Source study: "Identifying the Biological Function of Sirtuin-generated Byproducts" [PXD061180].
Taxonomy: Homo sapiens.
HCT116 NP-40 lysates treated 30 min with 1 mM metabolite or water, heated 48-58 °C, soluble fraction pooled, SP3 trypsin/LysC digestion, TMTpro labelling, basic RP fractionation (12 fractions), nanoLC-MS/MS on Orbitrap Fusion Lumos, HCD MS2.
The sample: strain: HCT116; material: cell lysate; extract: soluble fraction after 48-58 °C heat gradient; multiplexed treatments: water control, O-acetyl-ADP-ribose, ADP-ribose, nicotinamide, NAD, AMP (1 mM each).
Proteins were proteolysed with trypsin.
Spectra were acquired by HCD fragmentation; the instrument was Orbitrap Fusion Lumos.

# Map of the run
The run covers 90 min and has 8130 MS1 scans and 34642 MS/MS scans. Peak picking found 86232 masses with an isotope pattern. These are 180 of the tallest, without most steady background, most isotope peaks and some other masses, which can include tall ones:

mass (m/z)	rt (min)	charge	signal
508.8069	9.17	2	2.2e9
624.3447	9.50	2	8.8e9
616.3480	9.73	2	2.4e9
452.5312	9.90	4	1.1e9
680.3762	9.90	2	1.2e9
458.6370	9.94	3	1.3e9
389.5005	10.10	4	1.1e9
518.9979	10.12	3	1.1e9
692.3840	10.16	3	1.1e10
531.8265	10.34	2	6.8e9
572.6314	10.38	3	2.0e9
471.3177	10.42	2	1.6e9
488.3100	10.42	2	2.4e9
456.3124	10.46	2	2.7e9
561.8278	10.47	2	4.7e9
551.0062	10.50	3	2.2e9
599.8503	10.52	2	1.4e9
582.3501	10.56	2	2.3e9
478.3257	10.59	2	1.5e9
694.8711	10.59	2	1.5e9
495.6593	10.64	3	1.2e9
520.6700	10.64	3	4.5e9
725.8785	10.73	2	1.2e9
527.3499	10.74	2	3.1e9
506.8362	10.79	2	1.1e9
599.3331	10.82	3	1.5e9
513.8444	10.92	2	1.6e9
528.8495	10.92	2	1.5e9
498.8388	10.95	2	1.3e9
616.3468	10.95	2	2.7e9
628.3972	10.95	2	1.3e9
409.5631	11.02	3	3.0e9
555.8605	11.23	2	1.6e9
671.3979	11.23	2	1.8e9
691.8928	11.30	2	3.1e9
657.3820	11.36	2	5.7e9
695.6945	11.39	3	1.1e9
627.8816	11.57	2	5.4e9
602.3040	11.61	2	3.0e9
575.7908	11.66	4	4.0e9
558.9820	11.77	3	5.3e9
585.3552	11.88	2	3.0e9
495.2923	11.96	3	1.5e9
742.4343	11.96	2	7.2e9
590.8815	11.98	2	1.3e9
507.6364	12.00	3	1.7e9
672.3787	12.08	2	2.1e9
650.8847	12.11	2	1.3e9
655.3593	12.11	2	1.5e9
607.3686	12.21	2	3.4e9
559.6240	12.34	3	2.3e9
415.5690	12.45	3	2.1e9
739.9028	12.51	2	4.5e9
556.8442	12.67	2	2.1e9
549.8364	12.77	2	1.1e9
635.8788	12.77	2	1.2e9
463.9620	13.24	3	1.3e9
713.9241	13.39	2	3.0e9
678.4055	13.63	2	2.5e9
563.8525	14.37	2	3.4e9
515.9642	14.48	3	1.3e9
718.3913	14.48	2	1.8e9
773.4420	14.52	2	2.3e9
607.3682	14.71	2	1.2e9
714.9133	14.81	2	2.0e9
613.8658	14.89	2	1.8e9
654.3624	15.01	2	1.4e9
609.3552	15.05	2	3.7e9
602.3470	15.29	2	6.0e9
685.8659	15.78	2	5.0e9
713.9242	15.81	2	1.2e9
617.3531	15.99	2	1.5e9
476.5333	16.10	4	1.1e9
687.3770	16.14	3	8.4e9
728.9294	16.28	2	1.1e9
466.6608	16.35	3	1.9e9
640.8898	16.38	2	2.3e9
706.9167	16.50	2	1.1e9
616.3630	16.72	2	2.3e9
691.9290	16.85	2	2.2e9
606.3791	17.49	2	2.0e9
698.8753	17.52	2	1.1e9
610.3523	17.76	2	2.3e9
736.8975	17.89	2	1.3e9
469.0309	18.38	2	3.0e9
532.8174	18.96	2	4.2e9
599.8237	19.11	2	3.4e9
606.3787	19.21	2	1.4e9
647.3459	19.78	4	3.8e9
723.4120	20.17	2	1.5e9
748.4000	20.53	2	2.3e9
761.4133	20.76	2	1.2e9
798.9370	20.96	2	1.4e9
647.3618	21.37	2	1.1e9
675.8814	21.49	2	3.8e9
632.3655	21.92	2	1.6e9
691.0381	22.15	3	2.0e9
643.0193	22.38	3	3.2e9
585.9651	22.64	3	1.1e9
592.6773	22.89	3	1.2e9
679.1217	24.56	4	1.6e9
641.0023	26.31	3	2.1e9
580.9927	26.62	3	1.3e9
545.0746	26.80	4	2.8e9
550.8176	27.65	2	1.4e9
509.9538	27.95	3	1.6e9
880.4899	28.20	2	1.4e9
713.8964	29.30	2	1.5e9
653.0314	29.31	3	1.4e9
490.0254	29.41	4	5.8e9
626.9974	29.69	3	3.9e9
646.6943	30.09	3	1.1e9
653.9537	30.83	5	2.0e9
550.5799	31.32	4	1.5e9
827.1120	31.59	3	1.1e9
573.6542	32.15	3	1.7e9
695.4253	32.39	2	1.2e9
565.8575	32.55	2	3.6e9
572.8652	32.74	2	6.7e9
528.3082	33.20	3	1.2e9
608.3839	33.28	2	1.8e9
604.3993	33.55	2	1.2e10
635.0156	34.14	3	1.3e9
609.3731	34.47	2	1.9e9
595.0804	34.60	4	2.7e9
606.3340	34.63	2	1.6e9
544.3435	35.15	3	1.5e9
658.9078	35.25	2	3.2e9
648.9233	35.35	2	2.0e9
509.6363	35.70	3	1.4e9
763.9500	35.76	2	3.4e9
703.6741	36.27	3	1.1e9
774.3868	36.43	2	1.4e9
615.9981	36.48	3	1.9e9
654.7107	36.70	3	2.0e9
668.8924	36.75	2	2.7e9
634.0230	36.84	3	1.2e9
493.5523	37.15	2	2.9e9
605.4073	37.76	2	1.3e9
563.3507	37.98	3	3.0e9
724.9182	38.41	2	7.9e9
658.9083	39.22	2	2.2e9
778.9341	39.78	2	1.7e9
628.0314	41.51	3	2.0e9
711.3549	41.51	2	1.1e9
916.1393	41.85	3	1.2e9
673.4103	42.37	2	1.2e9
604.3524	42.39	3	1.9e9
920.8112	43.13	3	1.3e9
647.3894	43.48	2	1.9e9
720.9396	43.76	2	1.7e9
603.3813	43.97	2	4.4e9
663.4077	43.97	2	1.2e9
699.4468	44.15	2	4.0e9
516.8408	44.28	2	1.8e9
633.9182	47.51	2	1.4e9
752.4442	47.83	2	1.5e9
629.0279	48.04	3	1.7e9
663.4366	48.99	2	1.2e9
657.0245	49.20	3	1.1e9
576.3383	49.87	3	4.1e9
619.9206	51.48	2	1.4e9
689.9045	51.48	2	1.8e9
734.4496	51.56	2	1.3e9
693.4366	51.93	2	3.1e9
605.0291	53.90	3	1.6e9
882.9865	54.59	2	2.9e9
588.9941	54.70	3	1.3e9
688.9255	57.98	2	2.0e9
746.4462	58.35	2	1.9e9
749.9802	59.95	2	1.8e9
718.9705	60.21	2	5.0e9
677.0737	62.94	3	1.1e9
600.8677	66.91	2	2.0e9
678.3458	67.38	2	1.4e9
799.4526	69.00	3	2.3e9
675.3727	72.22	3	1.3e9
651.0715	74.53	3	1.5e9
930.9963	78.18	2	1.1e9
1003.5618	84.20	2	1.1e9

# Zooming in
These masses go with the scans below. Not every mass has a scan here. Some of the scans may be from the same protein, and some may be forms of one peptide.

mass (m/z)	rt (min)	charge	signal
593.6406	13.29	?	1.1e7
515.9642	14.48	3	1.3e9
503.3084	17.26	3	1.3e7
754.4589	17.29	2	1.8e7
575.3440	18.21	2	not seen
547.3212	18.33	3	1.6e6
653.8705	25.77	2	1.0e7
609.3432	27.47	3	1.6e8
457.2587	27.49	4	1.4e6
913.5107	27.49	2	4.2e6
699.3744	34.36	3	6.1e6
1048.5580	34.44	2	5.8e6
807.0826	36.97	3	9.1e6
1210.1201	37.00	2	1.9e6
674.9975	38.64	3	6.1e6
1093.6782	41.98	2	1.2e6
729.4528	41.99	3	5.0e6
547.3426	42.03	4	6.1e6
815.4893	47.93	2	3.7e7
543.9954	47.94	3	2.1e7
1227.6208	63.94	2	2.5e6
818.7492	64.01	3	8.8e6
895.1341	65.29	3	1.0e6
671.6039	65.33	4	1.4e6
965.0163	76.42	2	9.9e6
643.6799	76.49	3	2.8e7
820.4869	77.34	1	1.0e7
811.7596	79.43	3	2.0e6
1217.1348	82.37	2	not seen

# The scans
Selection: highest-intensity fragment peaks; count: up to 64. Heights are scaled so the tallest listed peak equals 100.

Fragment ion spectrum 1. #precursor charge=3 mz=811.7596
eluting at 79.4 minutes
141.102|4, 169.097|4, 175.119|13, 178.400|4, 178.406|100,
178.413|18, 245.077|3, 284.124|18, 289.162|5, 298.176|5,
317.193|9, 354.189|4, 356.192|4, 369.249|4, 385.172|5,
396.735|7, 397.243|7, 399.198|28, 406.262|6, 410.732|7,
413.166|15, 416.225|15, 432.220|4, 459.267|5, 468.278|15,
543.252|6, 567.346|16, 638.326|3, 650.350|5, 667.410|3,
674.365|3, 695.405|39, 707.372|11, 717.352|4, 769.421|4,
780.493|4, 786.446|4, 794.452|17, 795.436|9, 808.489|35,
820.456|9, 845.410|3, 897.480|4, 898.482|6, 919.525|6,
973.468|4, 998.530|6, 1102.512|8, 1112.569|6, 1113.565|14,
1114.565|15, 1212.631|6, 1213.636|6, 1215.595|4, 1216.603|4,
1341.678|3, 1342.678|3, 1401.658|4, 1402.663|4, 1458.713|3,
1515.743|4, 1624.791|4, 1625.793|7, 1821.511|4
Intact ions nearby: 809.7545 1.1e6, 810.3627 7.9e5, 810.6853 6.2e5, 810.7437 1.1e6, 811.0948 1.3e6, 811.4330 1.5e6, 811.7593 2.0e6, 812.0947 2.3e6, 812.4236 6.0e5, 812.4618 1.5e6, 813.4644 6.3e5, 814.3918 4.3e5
Candidate peptides: {"[TMTpro]-TPM[Oxidation]GIVLDALEQQEEGINR": "99%"}
Protein: PRA1 family protein 3 (ARL6IP5, O75915)
Interpreted peaks:
175.119 → y1+
289.162 → y2+
459.267 → y4+
717.352 → y6+
845.410 → y7+
973.468 → y8+
1102.512 → y9+
1215.595 → y10+
1401.658 → y12+
406.262 → b1+
650.350 → b3+
707.372 → b4+
820.456 → b5+
919.525 → b6+
543.252 → y9-NH3++
1216.603 → y10+ 13C
1402.663 → y12+ 13C

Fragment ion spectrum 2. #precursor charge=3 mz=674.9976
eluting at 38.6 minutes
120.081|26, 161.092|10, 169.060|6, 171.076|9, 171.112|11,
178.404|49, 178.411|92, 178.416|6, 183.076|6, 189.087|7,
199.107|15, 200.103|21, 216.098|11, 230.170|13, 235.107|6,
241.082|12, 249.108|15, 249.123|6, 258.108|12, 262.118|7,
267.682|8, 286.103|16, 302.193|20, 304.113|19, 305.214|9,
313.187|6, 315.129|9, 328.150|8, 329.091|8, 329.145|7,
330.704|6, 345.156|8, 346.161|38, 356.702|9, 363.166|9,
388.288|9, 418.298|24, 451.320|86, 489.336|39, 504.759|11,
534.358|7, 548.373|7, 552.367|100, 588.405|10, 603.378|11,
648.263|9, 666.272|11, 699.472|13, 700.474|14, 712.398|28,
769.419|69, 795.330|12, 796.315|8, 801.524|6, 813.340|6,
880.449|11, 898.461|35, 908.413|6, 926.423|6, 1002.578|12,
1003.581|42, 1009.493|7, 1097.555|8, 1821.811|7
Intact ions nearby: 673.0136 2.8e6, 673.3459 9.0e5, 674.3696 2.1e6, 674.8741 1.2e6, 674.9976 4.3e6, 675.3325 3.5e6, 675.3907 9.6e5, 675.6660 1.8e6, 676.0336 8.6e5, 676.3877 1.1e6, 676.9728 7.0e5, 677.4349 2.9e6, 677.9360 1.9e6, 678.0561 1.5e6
Candidate peptides: {"TSDFNTFLAQEGC[Carbamidomethyl]TK[TMTpro]": "99%"}
Protein: Cysteine and histidine-rich domain-containing protein 1 (CHORDC1, Q9UHD1)
Interpreted peaks:
451.320 → y1+
552.367 → y2+
712.398 → y3+
356.702 → y3++
769.419 → y4+
898.461 → y5+
1097.555 → y7+
189.087 → b2+
304.113 → b3+
666.272 → b6+
813.340 → b7+
926.423 → b8+
534.358 → y2-H2O+
267.682 → y2-H2O++
880.449 → y5-H2O+
1009.493 → y6-NH3+
504.759 → y6-H2O++
171.076 → b2-H2O+
286.103 → b3-H2O+
648.263 → b6-H2O+
795.330 → b7-H2O+
796.315 → b7-NH3+
908.413 → b8-H2O+
161.092 → a2+
200.103 → internal-AQ
216.098 → internal-NT
249.123 → internal-TF
258.108 → internal-QE
262.118 → internal-FN
313.187 → internal-LAQ
315.129 → internal-QEG
329.145 → internal-AQE
345.156 → internal-FNT-H2O
363.166 → internal-FNT
120.081 → imm(F)
305.214 → tag ion

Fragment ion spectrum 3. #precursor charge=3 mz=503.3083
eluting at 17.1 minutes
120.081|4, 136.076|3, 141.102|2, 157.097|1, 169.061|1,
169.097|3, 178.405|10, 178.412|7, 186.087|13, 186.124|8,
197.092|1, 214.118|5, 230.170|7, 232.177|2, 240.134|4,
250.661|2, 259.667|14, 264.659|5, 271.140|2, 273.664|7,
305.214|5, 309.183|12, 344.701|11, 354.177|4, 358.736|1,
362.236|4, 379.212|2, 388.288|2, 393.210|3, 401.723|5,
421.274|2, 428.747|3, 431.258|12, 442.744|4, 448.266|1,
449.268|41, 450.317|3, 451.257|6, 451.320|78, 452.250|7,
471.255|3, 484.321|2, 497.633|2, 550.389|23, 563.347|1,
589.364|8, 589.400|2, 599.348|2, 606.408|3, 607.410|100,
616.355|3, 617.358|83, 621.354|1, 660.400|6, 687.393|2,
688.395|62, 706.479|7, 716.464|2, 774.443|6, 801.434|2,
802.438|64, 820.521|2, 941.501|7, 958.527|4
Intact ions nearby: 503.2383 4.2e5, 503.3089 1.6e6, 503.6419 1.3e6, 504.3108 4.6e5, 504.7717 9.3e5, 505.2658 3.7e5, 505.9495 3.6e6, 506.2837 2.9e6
Candidate peptides: {"[TMTpro]-GSPAANVGVK[TMTpro]": "99%"}
Protein: Transthyretin (TTR, O46375, Bos taurus), a common contaminant
Interpreted peaks:
451.320 → y1+
550.389 → y2+
607.410 → y3+
706.479 → y4+
820.521 → y5+
362.236 → b1+
449.268 → b2+
617.358 → b4+
688.395 → b5+
802.438 → b6+
958.527 → b8+
589.400 → y3-H2O+
431.258 → b2-H2O+
599.348 → b4-H2O+
941.501 → b8-NH3+
421.274 → a2+
589.364 → a4+
660.400 → a5+
774.443 → a6+
497.633 → precursor-NH3+++
141.102 → internal-PA-CO
157.097 → internal-VG
169.097 → internal-PA
186.087 → internal-AN
186.124 → internal-NV-CO
214.118 → internal-NV
240.134 → internal-PAA
271.140 → internal-NVG
354.177 → internal-PAAN
305.214 → tag ion

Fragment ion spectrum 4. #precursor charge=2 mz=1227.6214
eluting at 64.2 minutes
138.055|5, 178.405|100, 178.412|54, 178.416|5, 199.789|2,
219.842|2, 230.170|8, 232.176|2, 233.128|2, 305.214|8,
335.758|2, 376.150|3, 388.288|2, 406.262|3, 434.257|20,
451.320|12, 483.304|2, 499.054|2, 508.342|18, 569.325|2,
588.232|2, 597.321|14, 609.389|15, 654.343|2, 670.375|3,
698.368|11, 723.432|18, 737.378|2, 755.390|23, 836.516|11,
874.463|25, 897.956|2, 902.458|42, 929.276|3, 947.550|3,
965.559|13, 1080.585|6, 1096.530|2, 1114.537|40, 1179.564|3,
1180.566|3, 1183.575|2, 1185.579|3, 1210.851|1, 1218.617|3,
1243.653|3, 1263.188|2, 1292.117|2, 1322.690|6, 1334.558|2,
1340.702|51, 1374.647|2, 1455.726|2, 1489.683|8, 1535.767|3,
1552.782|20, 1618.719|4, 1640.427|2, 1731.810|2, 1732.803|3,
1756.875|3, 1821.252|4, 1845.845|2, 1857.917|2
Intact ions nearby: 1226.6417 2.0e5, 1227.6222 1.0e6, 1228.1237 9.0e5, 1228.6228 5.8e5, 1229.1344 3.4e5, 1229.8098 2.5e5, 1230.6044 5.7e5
Candidate peptides: {"[TMTpro]-EYTGFPDPYDELNTGK[TMTpro]": "99%"}
Protein: Myoferlin (MYOF, Q9NZM1)
Interpreted peaks:
451.320 → y1+
508.342 → y2+
609.389 → y3+
723.432 → y4+
836.516 → y5+
965.559 → y6+
1080.585 → y7+
1243.653 → y8+
1340.702 → y9+
1455.726 → y10+
1552.782 → y11+
1756.875 → y13+
1857.917 → y14+
434.257 → b1+
597.321 → b2+
698.368 → b3+
755.390 → b4+
902.458 → b5+
1114.537 → b7+
1374.647 → b9+
1489.683 → b10+
1618.719 → b11+
1731.810 → b12+
1845.845 → b13+
947.550 → y6-H2O+
1322.690 → y9-H2O+
1535.767 → y11-NH3+
737.378 → b4-H2O+
1096.530 → b7-H2O+
406.262 → a1+
569.325 → a2+
670.375 → a3+
874.463 → a5+
1218.617 → precursor-H2O++
376.150 → internal-DPY
588.232 → internal-PDPYD
305.214 → tag ion
1732.803 → b12+ 13C

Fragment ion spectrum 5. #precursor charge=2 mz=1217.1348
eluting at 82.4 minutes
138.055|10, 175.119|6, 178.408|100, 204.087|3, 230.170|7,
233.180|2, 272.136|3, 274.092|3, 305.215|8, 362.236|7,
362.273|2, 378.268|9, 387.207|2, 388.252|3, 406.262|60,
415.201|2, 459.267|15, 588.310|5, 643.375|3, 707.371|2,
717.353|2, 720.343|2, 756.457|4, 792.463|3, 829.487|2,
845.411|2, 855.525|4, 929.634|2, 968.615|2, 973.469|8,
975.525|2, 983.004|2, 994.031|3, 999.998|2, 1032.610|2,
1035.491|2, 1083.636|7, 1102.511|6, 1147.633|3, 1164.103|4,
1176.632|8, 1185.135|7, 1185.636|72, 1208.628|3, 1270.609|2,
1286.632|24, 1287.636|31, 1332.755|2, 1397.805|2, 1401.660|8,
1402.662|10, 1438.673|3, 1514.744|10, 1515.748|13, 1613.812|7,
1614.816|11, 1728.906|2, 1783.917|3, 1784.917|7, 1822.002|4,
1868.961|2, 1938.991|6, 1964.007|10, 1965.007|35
The same neutral mass as scan 1, at another charge, but 3 min later. Shared peaks include that scan's b4+, y1+, y4+, y6+, y7+, y8+, y9+ and y12+.
Candidate peptides: {"[TMTpro]-TPM[Oxidation]GIVLDALEQQEEGINR": "99%"}
Protein: PRA1 family protein 3 (ARL6IP5, O75915)
Interpreted peaks:
175.119 → y1+
459.267 → y4+
588.310 → y5+
717.353 → y6+
845.411 → y7+
973.469 → y8+
1102.511 → y9+
1286.632 → y11+
1401.660 → y12+
1514.744 → y13+
1613.812 → y14+
1783.917 → y16+
406.262 → b1+
707.371 → b4+
1032.610 → b7+
1147.633 → b8+
272.136 → y2-NH3+
1964.007 → y18-CH4SO+
643.375 → b4-CH4SO+
756.457 → b5-CH4SO+
855.525 → b6-CH4SO+
968.615 → b7-CH4SO+
1083.636 → b8-CH4SO+
378.268 → a1+
1185.135 → precursor-CH4SO++
1208.628 → precursor-NH3++
415.201 → internal-PM[Oxidation]GI
305.215 → tag ion
1287.636 → y11+ 13C
1402.662 → y12+ 13C
1515.748 → y13+ 13C
1614.816 → y14+ 13C

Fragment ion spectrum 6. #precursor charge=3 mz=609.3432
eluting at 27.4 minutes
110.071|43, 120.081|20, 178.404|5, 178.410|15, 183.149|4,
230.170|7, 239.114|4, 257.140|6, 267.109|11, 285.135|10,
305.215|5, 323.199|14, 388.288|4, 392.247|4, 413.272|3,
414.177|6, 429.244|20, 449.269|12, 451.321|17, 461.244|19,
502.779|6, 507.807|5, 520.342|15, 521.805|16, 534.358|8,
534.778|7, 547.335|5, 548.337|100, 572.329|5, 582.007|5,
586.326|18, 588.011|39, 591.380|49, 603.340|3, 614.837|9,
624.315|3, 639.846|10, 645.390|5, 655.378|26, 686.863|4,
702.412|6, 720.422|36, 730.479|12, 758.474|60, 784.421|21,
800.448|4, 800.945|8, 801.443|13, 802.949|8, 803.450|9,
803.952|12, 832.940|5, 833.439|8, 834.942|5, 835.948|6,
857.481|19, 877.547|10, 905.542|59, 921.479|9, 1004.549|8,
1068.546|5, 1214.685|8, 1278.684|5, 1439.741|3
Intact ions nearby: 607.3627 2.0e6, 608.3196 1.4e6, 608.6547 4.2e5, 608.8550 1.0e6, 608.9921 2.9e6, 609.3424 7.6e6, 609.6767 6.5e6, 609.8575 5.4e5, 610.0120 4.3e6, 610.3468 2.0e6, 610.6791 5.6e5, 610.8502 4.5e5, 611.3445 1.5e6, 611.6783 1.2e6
Candidate peptides: {"[TMTpro]-SGVPIFHEGM[Oxidation]K[TMTpro]": "99%"}
Protein: Cysteine and histidine-rich domain-containing protein 1 (CHORDC1, Q9UHD1)
Interpreted peaks:
451.321 → y1+
655.378 → y3+
784.421 → y4+
921.479 → y5+
461.244 → y5++
1068.546 → y6+
534.778 → y6++
1278.684 → y8+
639.846 → y8++
392.247 → b1+
449.269 → b2+
548.337 → b3+
645.390 → b4+
758.474 → b5+
905.542 → b6+
521.805 → b7++
586.326 → b8++
614.837 → b9++
534.358 → y2-CH4SO+
591.380 → y3-CH4SO+
720.422 → y4-CH4SO+
857.481 → y5-CH4SO+
429.244 → y5-CH4SO++
1004.549 → y6-CH4SO+
502.779 → y6-CH4SO++
1214.685 → y8-CH4SO+
520.342 → a3+
730.479 → a5+
877.547 → a6+
588.011 → precursor-CH4SO+++
603.340 → precursor-H2O+++
239.114 → internal-HE-CO
257.140 → internal-FH-CO
267.109 → internal-HE
285.135 → internal-FH
414.177 → internal-FHE
624.315 → internal-PIFHE
110.071 → imm(H)
120.081 → imm(F)
305.215 → tag ion

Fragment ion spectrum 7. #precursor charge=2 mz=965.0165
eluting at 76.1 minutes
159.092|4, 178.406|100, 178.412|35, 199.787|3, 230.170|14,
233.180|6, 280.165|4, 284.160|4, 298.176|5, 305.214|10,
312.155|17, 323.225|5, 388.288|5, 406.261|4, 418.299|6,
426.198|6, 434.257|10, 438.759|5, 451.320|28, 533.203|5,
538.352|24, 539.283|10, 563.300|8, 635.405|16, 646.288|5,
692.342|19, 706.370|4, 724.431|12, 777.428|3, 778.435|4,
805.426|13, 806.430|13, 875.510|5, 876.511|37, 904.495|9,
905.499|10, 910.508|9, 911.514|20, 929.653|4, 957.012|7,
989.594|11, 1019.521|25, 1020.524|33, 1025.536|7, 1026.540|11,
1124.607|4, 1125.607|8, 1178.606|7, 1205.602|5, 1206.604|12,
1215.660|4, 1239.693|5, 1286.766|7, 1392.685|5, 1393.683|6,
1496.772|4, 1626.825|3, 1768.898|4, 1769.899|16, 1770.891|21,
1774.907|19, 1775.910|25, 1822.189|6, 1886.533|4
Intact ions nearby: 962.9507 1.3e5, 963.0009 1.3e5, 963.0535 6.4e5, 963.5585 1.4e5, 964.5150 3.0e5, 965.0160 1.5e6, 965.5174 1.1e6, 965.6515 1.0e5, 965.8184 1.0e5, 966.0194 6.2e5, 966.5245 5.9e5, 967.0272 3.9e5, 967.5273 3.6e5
Candidate peptides: {"[TMTpro]-EEEIVDWWSK[TMTpro]": "99%"}
Protein: Myoferlin (MYOF, Q9NZM1)
Interpreted peaks:
451.320 → y1+
538.352 → y2+
724.431 → y3+
910.508 → y4+
1025.536 → y5+
1124.607 → y6+
434.257 → b1+
563.300 → b2+
692.342 → b3+
805.426 → b4+
904.495 → b5+
1019.521 → b6+
1205.602 → b7+
406.261 → a1+
777.428 → a4+
159.092 → imm(W)
305.214 → tag ion
806.430 → b4+ 13C
905.499 → b5+ 13C

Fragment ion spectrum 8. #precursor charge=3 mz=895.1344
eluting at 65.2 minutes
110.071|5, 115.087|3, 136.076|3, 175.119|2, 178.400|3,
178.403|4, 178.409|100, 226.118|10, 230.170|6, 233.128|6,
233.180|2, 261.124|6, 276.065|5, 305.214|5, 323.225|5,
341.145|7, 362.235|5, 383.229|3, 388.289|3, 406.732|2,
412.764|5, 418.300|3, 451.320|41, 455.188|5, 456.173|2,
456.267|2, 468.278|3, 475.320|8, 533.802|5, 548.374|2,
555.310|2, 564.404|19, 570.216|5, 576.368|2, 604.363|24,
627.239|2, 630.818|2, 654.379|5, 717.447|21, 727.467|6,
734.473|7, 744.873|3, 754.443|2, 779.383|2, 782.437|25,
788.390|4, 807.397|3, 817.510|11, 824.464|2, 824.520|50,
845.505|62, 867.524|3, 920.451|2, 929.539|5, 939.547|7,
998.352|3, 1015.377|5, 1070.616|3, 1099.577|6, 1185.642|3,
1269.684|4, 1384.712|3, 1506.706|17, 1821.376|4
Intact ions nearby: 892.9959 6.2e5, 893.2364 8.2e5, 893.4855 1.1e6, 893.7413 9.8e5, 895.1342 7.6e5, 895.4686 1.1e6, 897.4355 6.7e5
Candidate peptides: {"[TMTpro]-GLELQPQDNN[Deamidated]GLC[Carbamidomethyl]DPYIK[TMTpro]": "95%"}
Protein: Myoferlin (MYOF, Q9NZM1)
Interpreted peaks:
451.320 → y1+
564.404 → y2+
727.467 → y3+
824.520 → y4+
412.764 → y4++
939.547 → y5+
1099.577 → y6+
1269.684 → y8+
1384.712 → y9+
807.397 → y11++
362.235 → b1+
475.320 → b2+
604.363 → b3+
717.447 → b4+
845.505 → b5+
1070.616 → b7+
1185.642 → b8+
576.368 → a3+
817.510 → a5+
226.118 → internal-QP
233.128 → internal-PY-CO
261.124 → internal-PY
276.065 → internal-C[Carbamidomethyl]D
341.145 → internal-PQD
455.188 → internal-PQDN
570.216 → internal-PQDNN[Deamidated]
627.239 → internal-PQDNN[Deamidated]G
136.076 → imm(Y)
305.214 → tag ion

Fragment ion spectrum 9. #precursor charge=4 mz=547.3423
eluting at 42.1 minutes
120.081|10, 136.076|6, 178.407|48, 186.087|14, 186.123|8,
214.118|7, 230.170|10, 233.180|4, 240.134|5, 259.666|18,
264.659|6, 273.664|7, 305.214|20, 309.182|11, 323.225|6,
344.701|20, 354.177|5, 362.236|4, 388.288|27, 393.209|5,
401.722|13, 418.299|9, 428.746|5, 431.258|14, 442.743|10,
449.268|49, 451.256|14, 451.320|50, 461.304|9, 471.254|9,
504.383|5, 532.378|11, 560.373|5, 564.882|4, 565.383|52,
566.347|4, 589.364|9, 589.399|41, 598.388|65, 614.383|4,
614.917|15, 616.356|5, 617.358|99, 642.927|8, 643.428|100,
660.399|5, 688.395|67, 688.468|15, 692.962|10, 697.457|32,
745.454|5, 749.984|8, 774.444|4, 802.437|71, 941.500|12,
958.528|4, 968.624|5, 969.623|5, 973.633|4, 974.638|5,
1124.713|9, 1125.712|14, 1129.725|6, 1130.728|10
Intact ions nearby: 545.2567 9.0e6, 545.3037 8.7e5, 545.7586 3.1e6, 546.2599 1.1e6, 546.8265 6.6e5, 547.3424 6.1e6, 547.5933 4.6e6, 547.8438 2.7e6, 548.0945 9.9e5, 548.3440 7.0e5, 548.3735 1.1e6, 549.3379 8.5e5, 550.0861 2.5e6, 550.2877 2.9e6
Against scan 3, the neutral mass is about 678.44 Da heavier. The peaks in common include scan 3's b1+, b2+, b4+, b5+, b6+, b8+ and y1+.
Candidate peptides: {"[TMTpro]-GSPAANVGVK[TMTpro]VFK[TMTpro]": "99%"}
Protein: Transthyretin (TTR, O46375, Bos taurus), a common contaminant
Interpreted peaks:
451.320 → y1+
598.388 → y2+
697.457 → y3+
565.383 → y4++
614.917 → y5++
643.428 → y6++
692.962 → y7++
749.984 → y8++
362.236 → b1+
449.268 → b2+
617.358 → b4+
688.395 → b5+
802.437 → b6+
958.528 → b8+
745.454 → b10++
431.258 → b2-H2O+
941.500 → b8-NH3+
589.364 → a4+
660.399 → a5+
774.444 → a6+
186.087 → internal-AN
186.123 → internal-NV-CO
214.118 → internal-NV
240.134 → internal-PAA
354.177 → internal-PAAN
504.383 → internal-VK[TMTpro]-CO
532.378 → internal-VK[TMTpro]
589.399 → internal-GVK[TMTpro]
688.468 → internal-VGVK[TMTpro]
120.081 → imm(F)
305.214 → tag ion

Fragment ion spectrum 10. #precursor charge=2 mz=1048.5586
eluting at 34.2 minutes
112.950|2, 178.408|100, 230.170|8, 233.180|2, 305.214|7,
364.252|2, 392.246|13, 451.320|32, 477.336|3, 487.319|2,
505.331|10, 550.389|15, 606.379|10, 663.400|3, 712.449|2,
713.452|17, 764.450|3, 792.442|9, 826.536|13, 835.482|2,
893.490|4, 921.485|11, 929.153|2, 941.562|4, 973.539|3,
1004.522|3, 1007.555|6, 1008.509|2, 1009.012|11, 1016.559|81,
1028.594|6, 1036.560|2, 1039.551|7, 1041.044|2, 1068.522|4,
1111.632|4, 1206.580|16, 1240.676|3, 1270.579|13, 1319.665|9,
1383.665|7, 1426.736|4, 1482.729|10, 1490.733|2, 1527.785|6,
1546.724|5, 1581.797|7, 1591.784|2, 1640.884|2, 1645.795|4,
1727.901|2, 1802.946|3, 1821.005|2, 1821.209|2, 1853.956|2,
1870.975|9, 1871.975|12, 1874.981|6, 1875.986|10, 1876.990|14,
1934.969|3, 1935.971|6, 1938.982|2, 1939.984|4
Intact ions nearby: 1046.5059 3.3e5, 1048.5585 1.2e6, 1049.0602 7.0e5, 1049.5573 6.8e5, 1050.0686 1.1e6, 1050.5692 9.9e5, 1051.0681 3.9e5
Candidate peptides: {"[TMTpro]-SITGEEM[Oxidation]SDIYVK[TMTpro]": "99%"}
Protein: Myoferlin (MYOF, Q9NZM1)
Interpreted peaks:
451.320 → y1+
550.389 → y2+
713.452 → y3+
826.536 → y4+
941.562 → y5+
1028.594 → y6+
1490.733 → y10+
1591.784 → y11+
392.246 → b1+
505.331 → b2+
606.379 → b3+
663.400 → b4+
792.442 → b5+
921.485 → b6+
1068.522 → b7+
1270.579 → b9+
1383.665 → b10+
1546.724 → b11+
1645.795 → b12+
1111.632 → y7-CH4SO+
1240.676 → y8-CH4SO+
1426.736 → y10-CH4SO+
1527.785 → y11-CH4SO+
487.319 → b2-H2O+
1004.522 → b7-CH4SO+
1206.580 → b9-CH4SO+
1319.665 → b10-CH4SO+
1482.729 → b11-CH4SO+
1581.797 → b12-CH4SO+
364.252 → a1+
477.336 → a2+
764.450 → a5+
893.490 → a6+
1016.559 → precursor-CH4SO++
1039.551 → precursor-H2O++
305.214 → tag ion

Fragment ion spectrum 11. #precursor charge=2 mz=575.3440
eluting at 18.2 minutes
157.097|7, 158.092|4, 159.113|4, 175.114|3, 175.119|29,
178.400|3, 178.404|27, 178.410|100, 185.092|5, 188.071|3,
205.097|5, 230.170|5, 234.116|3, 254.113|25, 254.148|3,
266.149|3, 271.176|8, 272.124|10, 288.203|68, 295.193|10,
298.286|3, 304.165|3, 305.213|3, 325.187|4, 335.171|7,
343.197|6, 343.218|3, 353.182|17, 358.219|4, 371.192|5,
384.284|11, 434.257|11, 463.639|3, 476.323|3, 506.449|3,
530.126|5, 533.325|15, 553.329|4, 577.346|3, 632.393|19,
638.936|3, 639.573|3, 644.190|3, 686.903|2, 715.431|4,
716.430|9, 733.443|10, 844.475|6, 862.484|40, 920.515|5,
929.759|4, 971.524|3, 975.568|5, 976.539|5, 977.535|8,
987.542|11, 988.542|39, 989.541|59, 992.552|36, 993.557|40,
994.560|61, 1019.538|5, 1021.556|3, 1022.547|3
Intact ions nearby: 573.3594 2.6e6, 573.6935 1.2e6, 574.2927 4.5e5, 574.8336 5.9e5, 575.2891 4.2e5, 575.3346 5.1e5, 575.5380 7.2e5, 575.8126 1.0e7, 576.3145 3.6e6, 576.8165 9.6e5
Candidate peptides: {"[TMTpro]-EVVTEIR": "95%"}
Protein: RNA-binding protein NOB1 (NOB1, Q9ULX3)
Interpreted peaks:
175.119 → y1+
288.203 → y2+
716.430 → y6+
434.257 → b1+
533.325 → b2+
632.393 → b3+
733.443 → b4+
862.484 → b5+
975.568 → b6+
158.092 → y1-NH3+
271.176 → y2-NH3+
715.431 → b4-H2O+
844.475 → b5-H2O+
305.213 → tag ion

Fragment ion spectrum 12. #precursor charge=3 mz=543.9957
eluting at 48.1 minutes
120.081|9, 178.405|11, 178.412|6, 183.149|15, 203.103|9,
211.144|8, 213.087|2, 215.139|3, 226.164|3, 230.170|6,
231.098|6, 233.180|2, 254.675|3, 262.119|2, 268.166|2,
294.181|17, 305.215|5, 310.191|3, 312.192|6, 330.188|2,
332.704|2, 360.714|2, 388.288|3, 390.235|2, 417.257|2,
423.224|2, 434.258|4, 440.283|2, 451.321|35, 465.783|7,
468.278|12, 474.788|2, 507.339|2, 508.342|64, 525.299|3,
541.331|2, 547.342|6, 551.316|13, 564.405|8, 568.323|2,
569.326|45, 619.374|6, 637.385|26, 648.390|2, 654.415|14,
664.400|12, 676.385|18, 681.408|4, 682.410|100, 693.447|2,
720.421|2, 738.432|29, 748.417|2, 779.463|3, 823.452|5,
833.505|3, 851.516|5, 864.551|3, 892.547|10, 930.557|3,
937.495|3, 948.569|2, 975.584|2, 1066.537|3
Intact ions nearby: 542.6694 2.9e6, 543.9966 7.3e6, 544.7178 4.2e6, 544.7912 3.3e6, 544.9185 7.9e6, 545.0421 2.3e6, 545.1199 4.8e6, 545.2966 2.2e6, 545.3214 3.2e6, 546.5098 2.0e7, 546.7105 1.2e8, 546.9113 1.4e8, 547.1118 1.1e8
Candidate peptides: {"[TMTpro]-YTLPLTEGK[TMTpro]": "99%"}
Protein: Myoferlin (MYOF, Q9NZM1)
Interpreted peaks:
451.321 → y1+
226.164 → y1++
508.342 → y2+
254.675 → y2++
637.385 → y3+
738.432 → y4+
851.516 → y5+
948.569 → y6+
474.788 → y6++
468.278 → b1+
569.326 → b2+
682.410 → b3+
779.463 → b4+
892.547 → b5+
619.374 → y3-H2O+
310.191 → y3-H2O++
720.421 → y4-H2O+
360.714 → y4-H2O++
833.505 → y5-H2O+
417.257 → y5-H2O++
930.557 → y6-H2O+
465.783 → y6-H2O++
551.316 → b2-H2O+
664.400 → b3-H2O+
975.584 → b6-H2O+
440.283 → a1+
541.331 → a2+
654.415 → a3+
864.551 → a5+
183.149 → internal-LP-CO
203.103 → internal-TE-CO
211.144 → internal-LP
213.087 → internal-TE-H2O
215.139 → internal-TL
231.098 → internal-TE
294.181 → internal-TLP-H2O
312.192 → internal-TLP
305.215 → tag ion
Likely also present: [TMTpro]-ELEFNEIK[TMTpro] [z=3] - b2+ 547.342, y2+ 564.405, b3+ 676.385, y3+ 693.447, b4+ 823.452, b5+ 937.495, b6+ 1066.537

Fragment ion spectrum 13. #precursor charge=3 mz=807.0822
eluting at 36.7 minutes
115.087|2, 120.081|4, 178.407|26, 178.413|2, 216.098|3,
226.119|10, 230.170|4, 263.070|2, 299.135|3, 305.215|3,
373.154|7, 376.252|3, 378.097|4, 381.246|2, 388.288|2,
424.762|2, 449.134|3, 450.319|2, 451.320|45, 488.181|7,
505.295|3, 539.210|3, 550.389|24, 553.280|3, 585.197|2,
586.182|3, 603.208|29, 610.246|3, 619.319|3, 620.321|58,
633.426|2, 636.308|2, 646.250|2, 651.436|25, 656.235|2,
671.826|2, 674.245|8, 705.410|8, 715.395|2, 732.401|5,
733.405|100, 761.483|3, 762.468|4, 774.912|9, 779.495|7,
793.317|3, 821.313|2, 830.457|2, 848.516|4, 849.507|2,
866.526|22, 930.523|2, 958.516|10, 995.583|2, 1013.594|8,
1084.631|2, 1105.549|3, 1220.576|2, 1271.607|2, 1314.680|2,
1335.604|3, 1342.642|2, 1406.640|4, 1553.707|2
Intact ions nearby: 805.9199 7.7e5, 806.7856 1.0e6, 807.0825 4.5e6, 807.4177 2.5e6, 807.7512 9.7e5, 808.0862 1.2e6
Candidate peptides: {"[TMTpro]-AEDIPQM[Oxidation]DDAFSQTVK[TMTpro]": "99%"}
Protein: Myoferlin (MYOF, Q9NZM1)
Interpreted peaks:
451.320 → y1+
550.389 → y2+
651.436 → y3+
779.495 → y4+
866.526 → y5+
1013.594 → y6+
1084.631 → y7+
1314.680 → y9+
376.252 → b1+
505.295 → b2+
620.321 → b3+
733.405 → b4+
830.457 → b5+
958.516 → b6+
1105.549 → b7+
1220.576 → b8+
1335.604 → b9+
1406.640 → b10+
1553.707 → b11+
633.426 → y3-H2O+
761.483 → y4-H2O+
762.468 → y4-NH3+
381.246 → y4-H2O++
848.516 → y5-H2O+
849.507 → y5-NH3+
424.762 → y5-H2O++
995.583 → y6-H2O+
715.395 → b4-H2O+
1271.607 → b9-CH4SO+
1342.642 → b10-CH4SO+
705.410 → a4+
930.523 → a6+
216.098 → internal-SQ
226.119 → internal-PQ
263.070 → internal-M[Oxidation]D
373.154 → internal-PQM[Oxidation]
378.097 → internal-M[Oxidation]DD
449.134 → internal-M[Oxidation]DDA
488.181 → internal-PQM[Oxidation]D
603.208 → internal-PQM[Oxidation]DD
674.245 → internal-PQM[Oxidation]DDA
120.081 → imm(F)
305.215 → tag ion

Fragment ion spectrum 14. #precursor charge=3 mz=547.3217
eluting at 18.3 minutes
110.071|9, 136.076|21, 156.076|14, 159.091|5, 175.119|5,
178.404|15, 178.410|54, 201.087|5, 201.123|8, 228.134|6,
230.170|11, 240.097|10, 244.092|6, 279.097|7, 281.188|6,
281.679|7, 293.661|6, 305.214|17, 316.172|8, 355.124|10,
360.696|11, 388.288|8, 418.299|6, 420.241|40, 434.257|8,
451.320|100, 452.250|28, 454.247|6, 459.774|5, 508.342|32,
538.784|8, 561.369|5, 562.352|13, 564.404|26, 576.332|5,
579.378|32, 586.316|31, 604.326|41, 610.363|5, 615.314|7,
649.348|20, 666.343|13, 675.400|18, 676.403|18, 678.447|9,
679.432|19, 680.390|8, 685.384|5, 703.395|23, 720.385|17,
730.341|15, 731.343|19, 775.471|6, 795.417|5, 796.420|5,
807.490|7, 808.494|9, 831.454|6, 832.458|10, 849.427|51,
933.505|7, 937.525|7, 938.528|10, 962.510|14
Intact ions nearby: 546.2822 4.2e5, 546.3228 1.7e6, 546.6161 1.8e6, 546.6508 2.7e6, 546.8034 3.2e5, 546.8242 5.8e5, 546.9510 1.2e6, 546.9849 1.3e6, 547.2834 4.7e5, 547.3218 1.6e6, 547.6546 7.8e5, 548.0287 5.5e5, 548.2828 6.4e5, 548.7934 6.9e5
Candidate peptides: {"[TMTpro]-ESQAELVQK[TMTpro]": "99%"}
Protein: Leucine zipper putative tumor suppressor 2 (LZTS2, Q9BRK4)
Interpreted peaks:
451.320 → y1+
579.378 → y2+
678.447 → y3+
434.257 → b1+
649.348 → b3+
720.385 → b4+
849.427 → b5+
962.510 → b6+
561.369 → y2-H2O+
562.352 → y2-NH3+
281.679 → y2-NH3++
305.214 → tag ion

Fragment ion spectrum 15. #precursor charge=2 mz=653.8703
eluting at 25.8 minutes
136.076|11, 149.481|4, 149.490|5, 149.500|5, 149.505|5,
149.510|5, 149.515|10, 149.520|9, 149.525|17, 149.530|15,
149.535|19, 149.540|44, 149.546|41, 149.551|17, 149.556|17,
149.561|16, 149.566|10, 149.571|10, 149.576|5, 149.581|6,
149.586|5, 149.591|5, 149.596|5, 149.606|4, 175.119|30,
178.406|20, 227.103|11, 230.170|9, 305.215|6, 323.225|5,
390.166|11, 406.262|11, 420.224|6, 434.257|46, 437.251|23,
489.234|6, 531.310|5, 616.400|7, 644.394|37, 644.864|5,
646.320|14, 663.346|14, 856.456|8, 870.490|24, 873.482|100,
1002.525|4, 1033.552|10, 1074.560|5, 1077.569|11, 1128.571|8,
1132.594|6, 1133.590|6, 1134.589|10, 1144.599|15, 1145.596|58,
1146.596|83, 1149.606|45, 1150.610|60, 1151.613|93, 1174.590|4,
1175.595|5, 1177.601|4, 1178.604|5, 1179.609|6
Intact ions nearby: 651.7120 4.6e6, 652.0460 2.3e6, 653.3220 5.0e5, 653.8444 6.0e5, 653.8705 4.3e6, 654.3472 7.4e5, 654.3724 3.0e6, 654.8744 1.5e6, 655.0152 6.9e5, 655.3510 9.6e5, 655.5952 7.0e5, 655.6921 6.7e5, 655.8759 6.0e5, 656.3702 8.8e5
Candidate peptides: {"[TMTpro]-EPLPEYVR": "98%"}
Protein: RNA-binding protein NOB1 (NOB1, Q9ULX3)
Interpreted peaks:
175.119 → y1+
437.251 → y3+
663.346 → y5+
873.482 → y7+
434.257 → b1+
531.310 → b2+
644.394 → b3+
870.490 → b5+
1033.552 → b6+
420.224 → y3-NH3+
646.320 → y5-NH3+
856.456 → y7-NH3+
406.262 → a1+
616.400 → a3+
644.864 → precursor-H2O++
390.166 → internal-PEY
489.234 → internal-PEYV
136.076 → imm(Y)
305.215 → tag ion

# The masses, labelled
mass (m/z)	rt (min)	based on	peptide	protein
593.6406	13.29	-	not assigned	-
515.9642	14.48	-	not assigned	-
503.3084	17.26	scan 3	[TMTpro]-GSPAANVGVK[TMTpro]	TTR of Bos taurus, a contaminant
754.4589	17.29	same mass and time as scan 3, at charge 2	[TMTpro]-GSPAANVGVK[TMTpro]	TTR of Bos taurus, a contaminant
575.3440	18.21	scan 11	[TMTpro]-EVVTEIR	NOB1
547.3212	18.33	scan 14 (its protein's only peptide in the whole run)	[TMTpro]-ESQAELVQK[TMTpro]	LZTS2 (rests on one peptide)
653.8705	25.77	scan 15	[TMTpro]-EPLPEYVR	NOB1
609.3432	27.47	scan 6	[TMTpro]-SGVPIFHEGM[Oxidation]K[TMTpro]	CHORDC1
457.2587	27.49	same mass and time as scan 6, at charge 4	[TMTpro]-SGVPIFHEGM[Oxidation]K[TMTpro]	CHORDC1
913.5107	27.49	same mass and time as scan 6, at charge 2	[TMTpro]-SGVPIFHEGM[Oxidation]K[TMTpro]	CHORDC1
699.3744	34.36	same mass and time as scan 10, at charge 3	[TMTpro]-SITGEEM[Oxidation]SDIYVK[TMTpro]	MYOF
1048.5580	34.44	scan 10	[TMTpro]-SITGEEM[Oxidation]SDIYVK[TMTpro]	MYOF
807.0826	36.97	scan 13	[TMTpro]-AEDIPQM[Oxidation]DDAFSQTVK[TMTpro]	MYOF
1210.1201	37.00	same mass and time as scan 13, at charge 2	[TMTpro]-AEDIPQM[Oxidation]DDAFSQTVK[TMTpro]	MYOF
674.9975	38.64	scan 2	TSDFNTFLAQEGC[Carbamidomethyl]TK[TMTpro]	CHORDC1
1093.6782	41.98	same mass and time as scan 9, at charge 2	[TMTpro]-GSPAANVGVK[TMTpro]VFK[TMTpro]	TTR of Bos taurus, a contaminant
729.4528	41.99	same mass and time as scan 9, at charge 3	[TMTpro]-GSPAANVGVK[TMTpro]VFK[TMTpro]	TTR of Bos taurus, a contaminant
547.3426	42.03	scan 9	[TMTpro]-GSPAANVGVK[TMTpro]VFK[TMTpro]	TTR of Bos taurus, a contaminant
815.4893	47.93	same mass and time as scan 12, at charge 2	[TMTpro]-YTLPLTEGK[TMTpro]	MYOF
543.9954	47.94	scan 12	[TMTpro]-YTLPLTEGK[TMTpro]	MYOF
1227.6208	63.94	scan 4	[TMTpro]-EYTGFPDPYDELNTGK[TMTpro]	MYOF
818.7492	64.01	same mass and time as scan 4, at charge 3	[TMTpro]-EYTGFPDPYDELNTGK[TMTpro]	MYOF
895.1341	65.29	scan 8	[TMTpro]-GLELQPQDNN[Deamidated]GLC[Carbamidomethyl]DPYIK[TMTpro]	MYOF
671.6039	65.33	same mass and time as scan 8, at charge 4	[TMTpro]-GLELQPQDNN[Deamidated]GLC[Carbamidomethyl]DPYIK[TMTpro]	MYOF
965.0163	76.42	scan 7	[TMTpro]-EEEIVDWWSK[TMTpro]	MYOF
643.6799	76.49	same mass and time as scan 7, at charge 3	[TMTpro]-EEEIVDWWSK[TMTpro]	MYOF
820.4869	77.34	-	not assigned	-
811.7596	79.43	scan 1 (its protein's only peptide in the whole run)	[TMTpro]-TPM[Oxidation]GIVLDALEQQEEGINR	ARL6IP5 (rests on one peptide)
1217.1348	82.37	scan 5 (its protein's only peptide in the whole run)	[TMTpro]-TPM[Oxidation]GIVLDALEQQEEGINR	ARL6IP5 (rests on one peptide)

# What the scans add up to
- Scans 2 and 6: 2 peptides of Cysteine and histidine-rich domain-containing protein 1 (CHORDC1, Q9UHD1). These scans cover residues 180-190 and 199-213 of its 332 residues.
- Scans 3 and 9: 2 peptides of Transthyretin (TTR, O46375, Bos taurus), a common contaminant. These scans cover residues 42-54 of its 147 residues.
- Scans 4, 7, 8, 10, 12 and 13: 6 peptides of Myoferlin (MYOF, Q9NZM1). These scans cover residues 367-382, 512-527, 704-712, 1447-1456, 1562-1579 and 1806-1818 of its 2061 residues.
- Scans 11 and 15: 2 peptides of RNA-binding protein NOB1 (NOB1, Q9ULX3). These scans cover residues 32-38 and 57-64 of its 412 residues.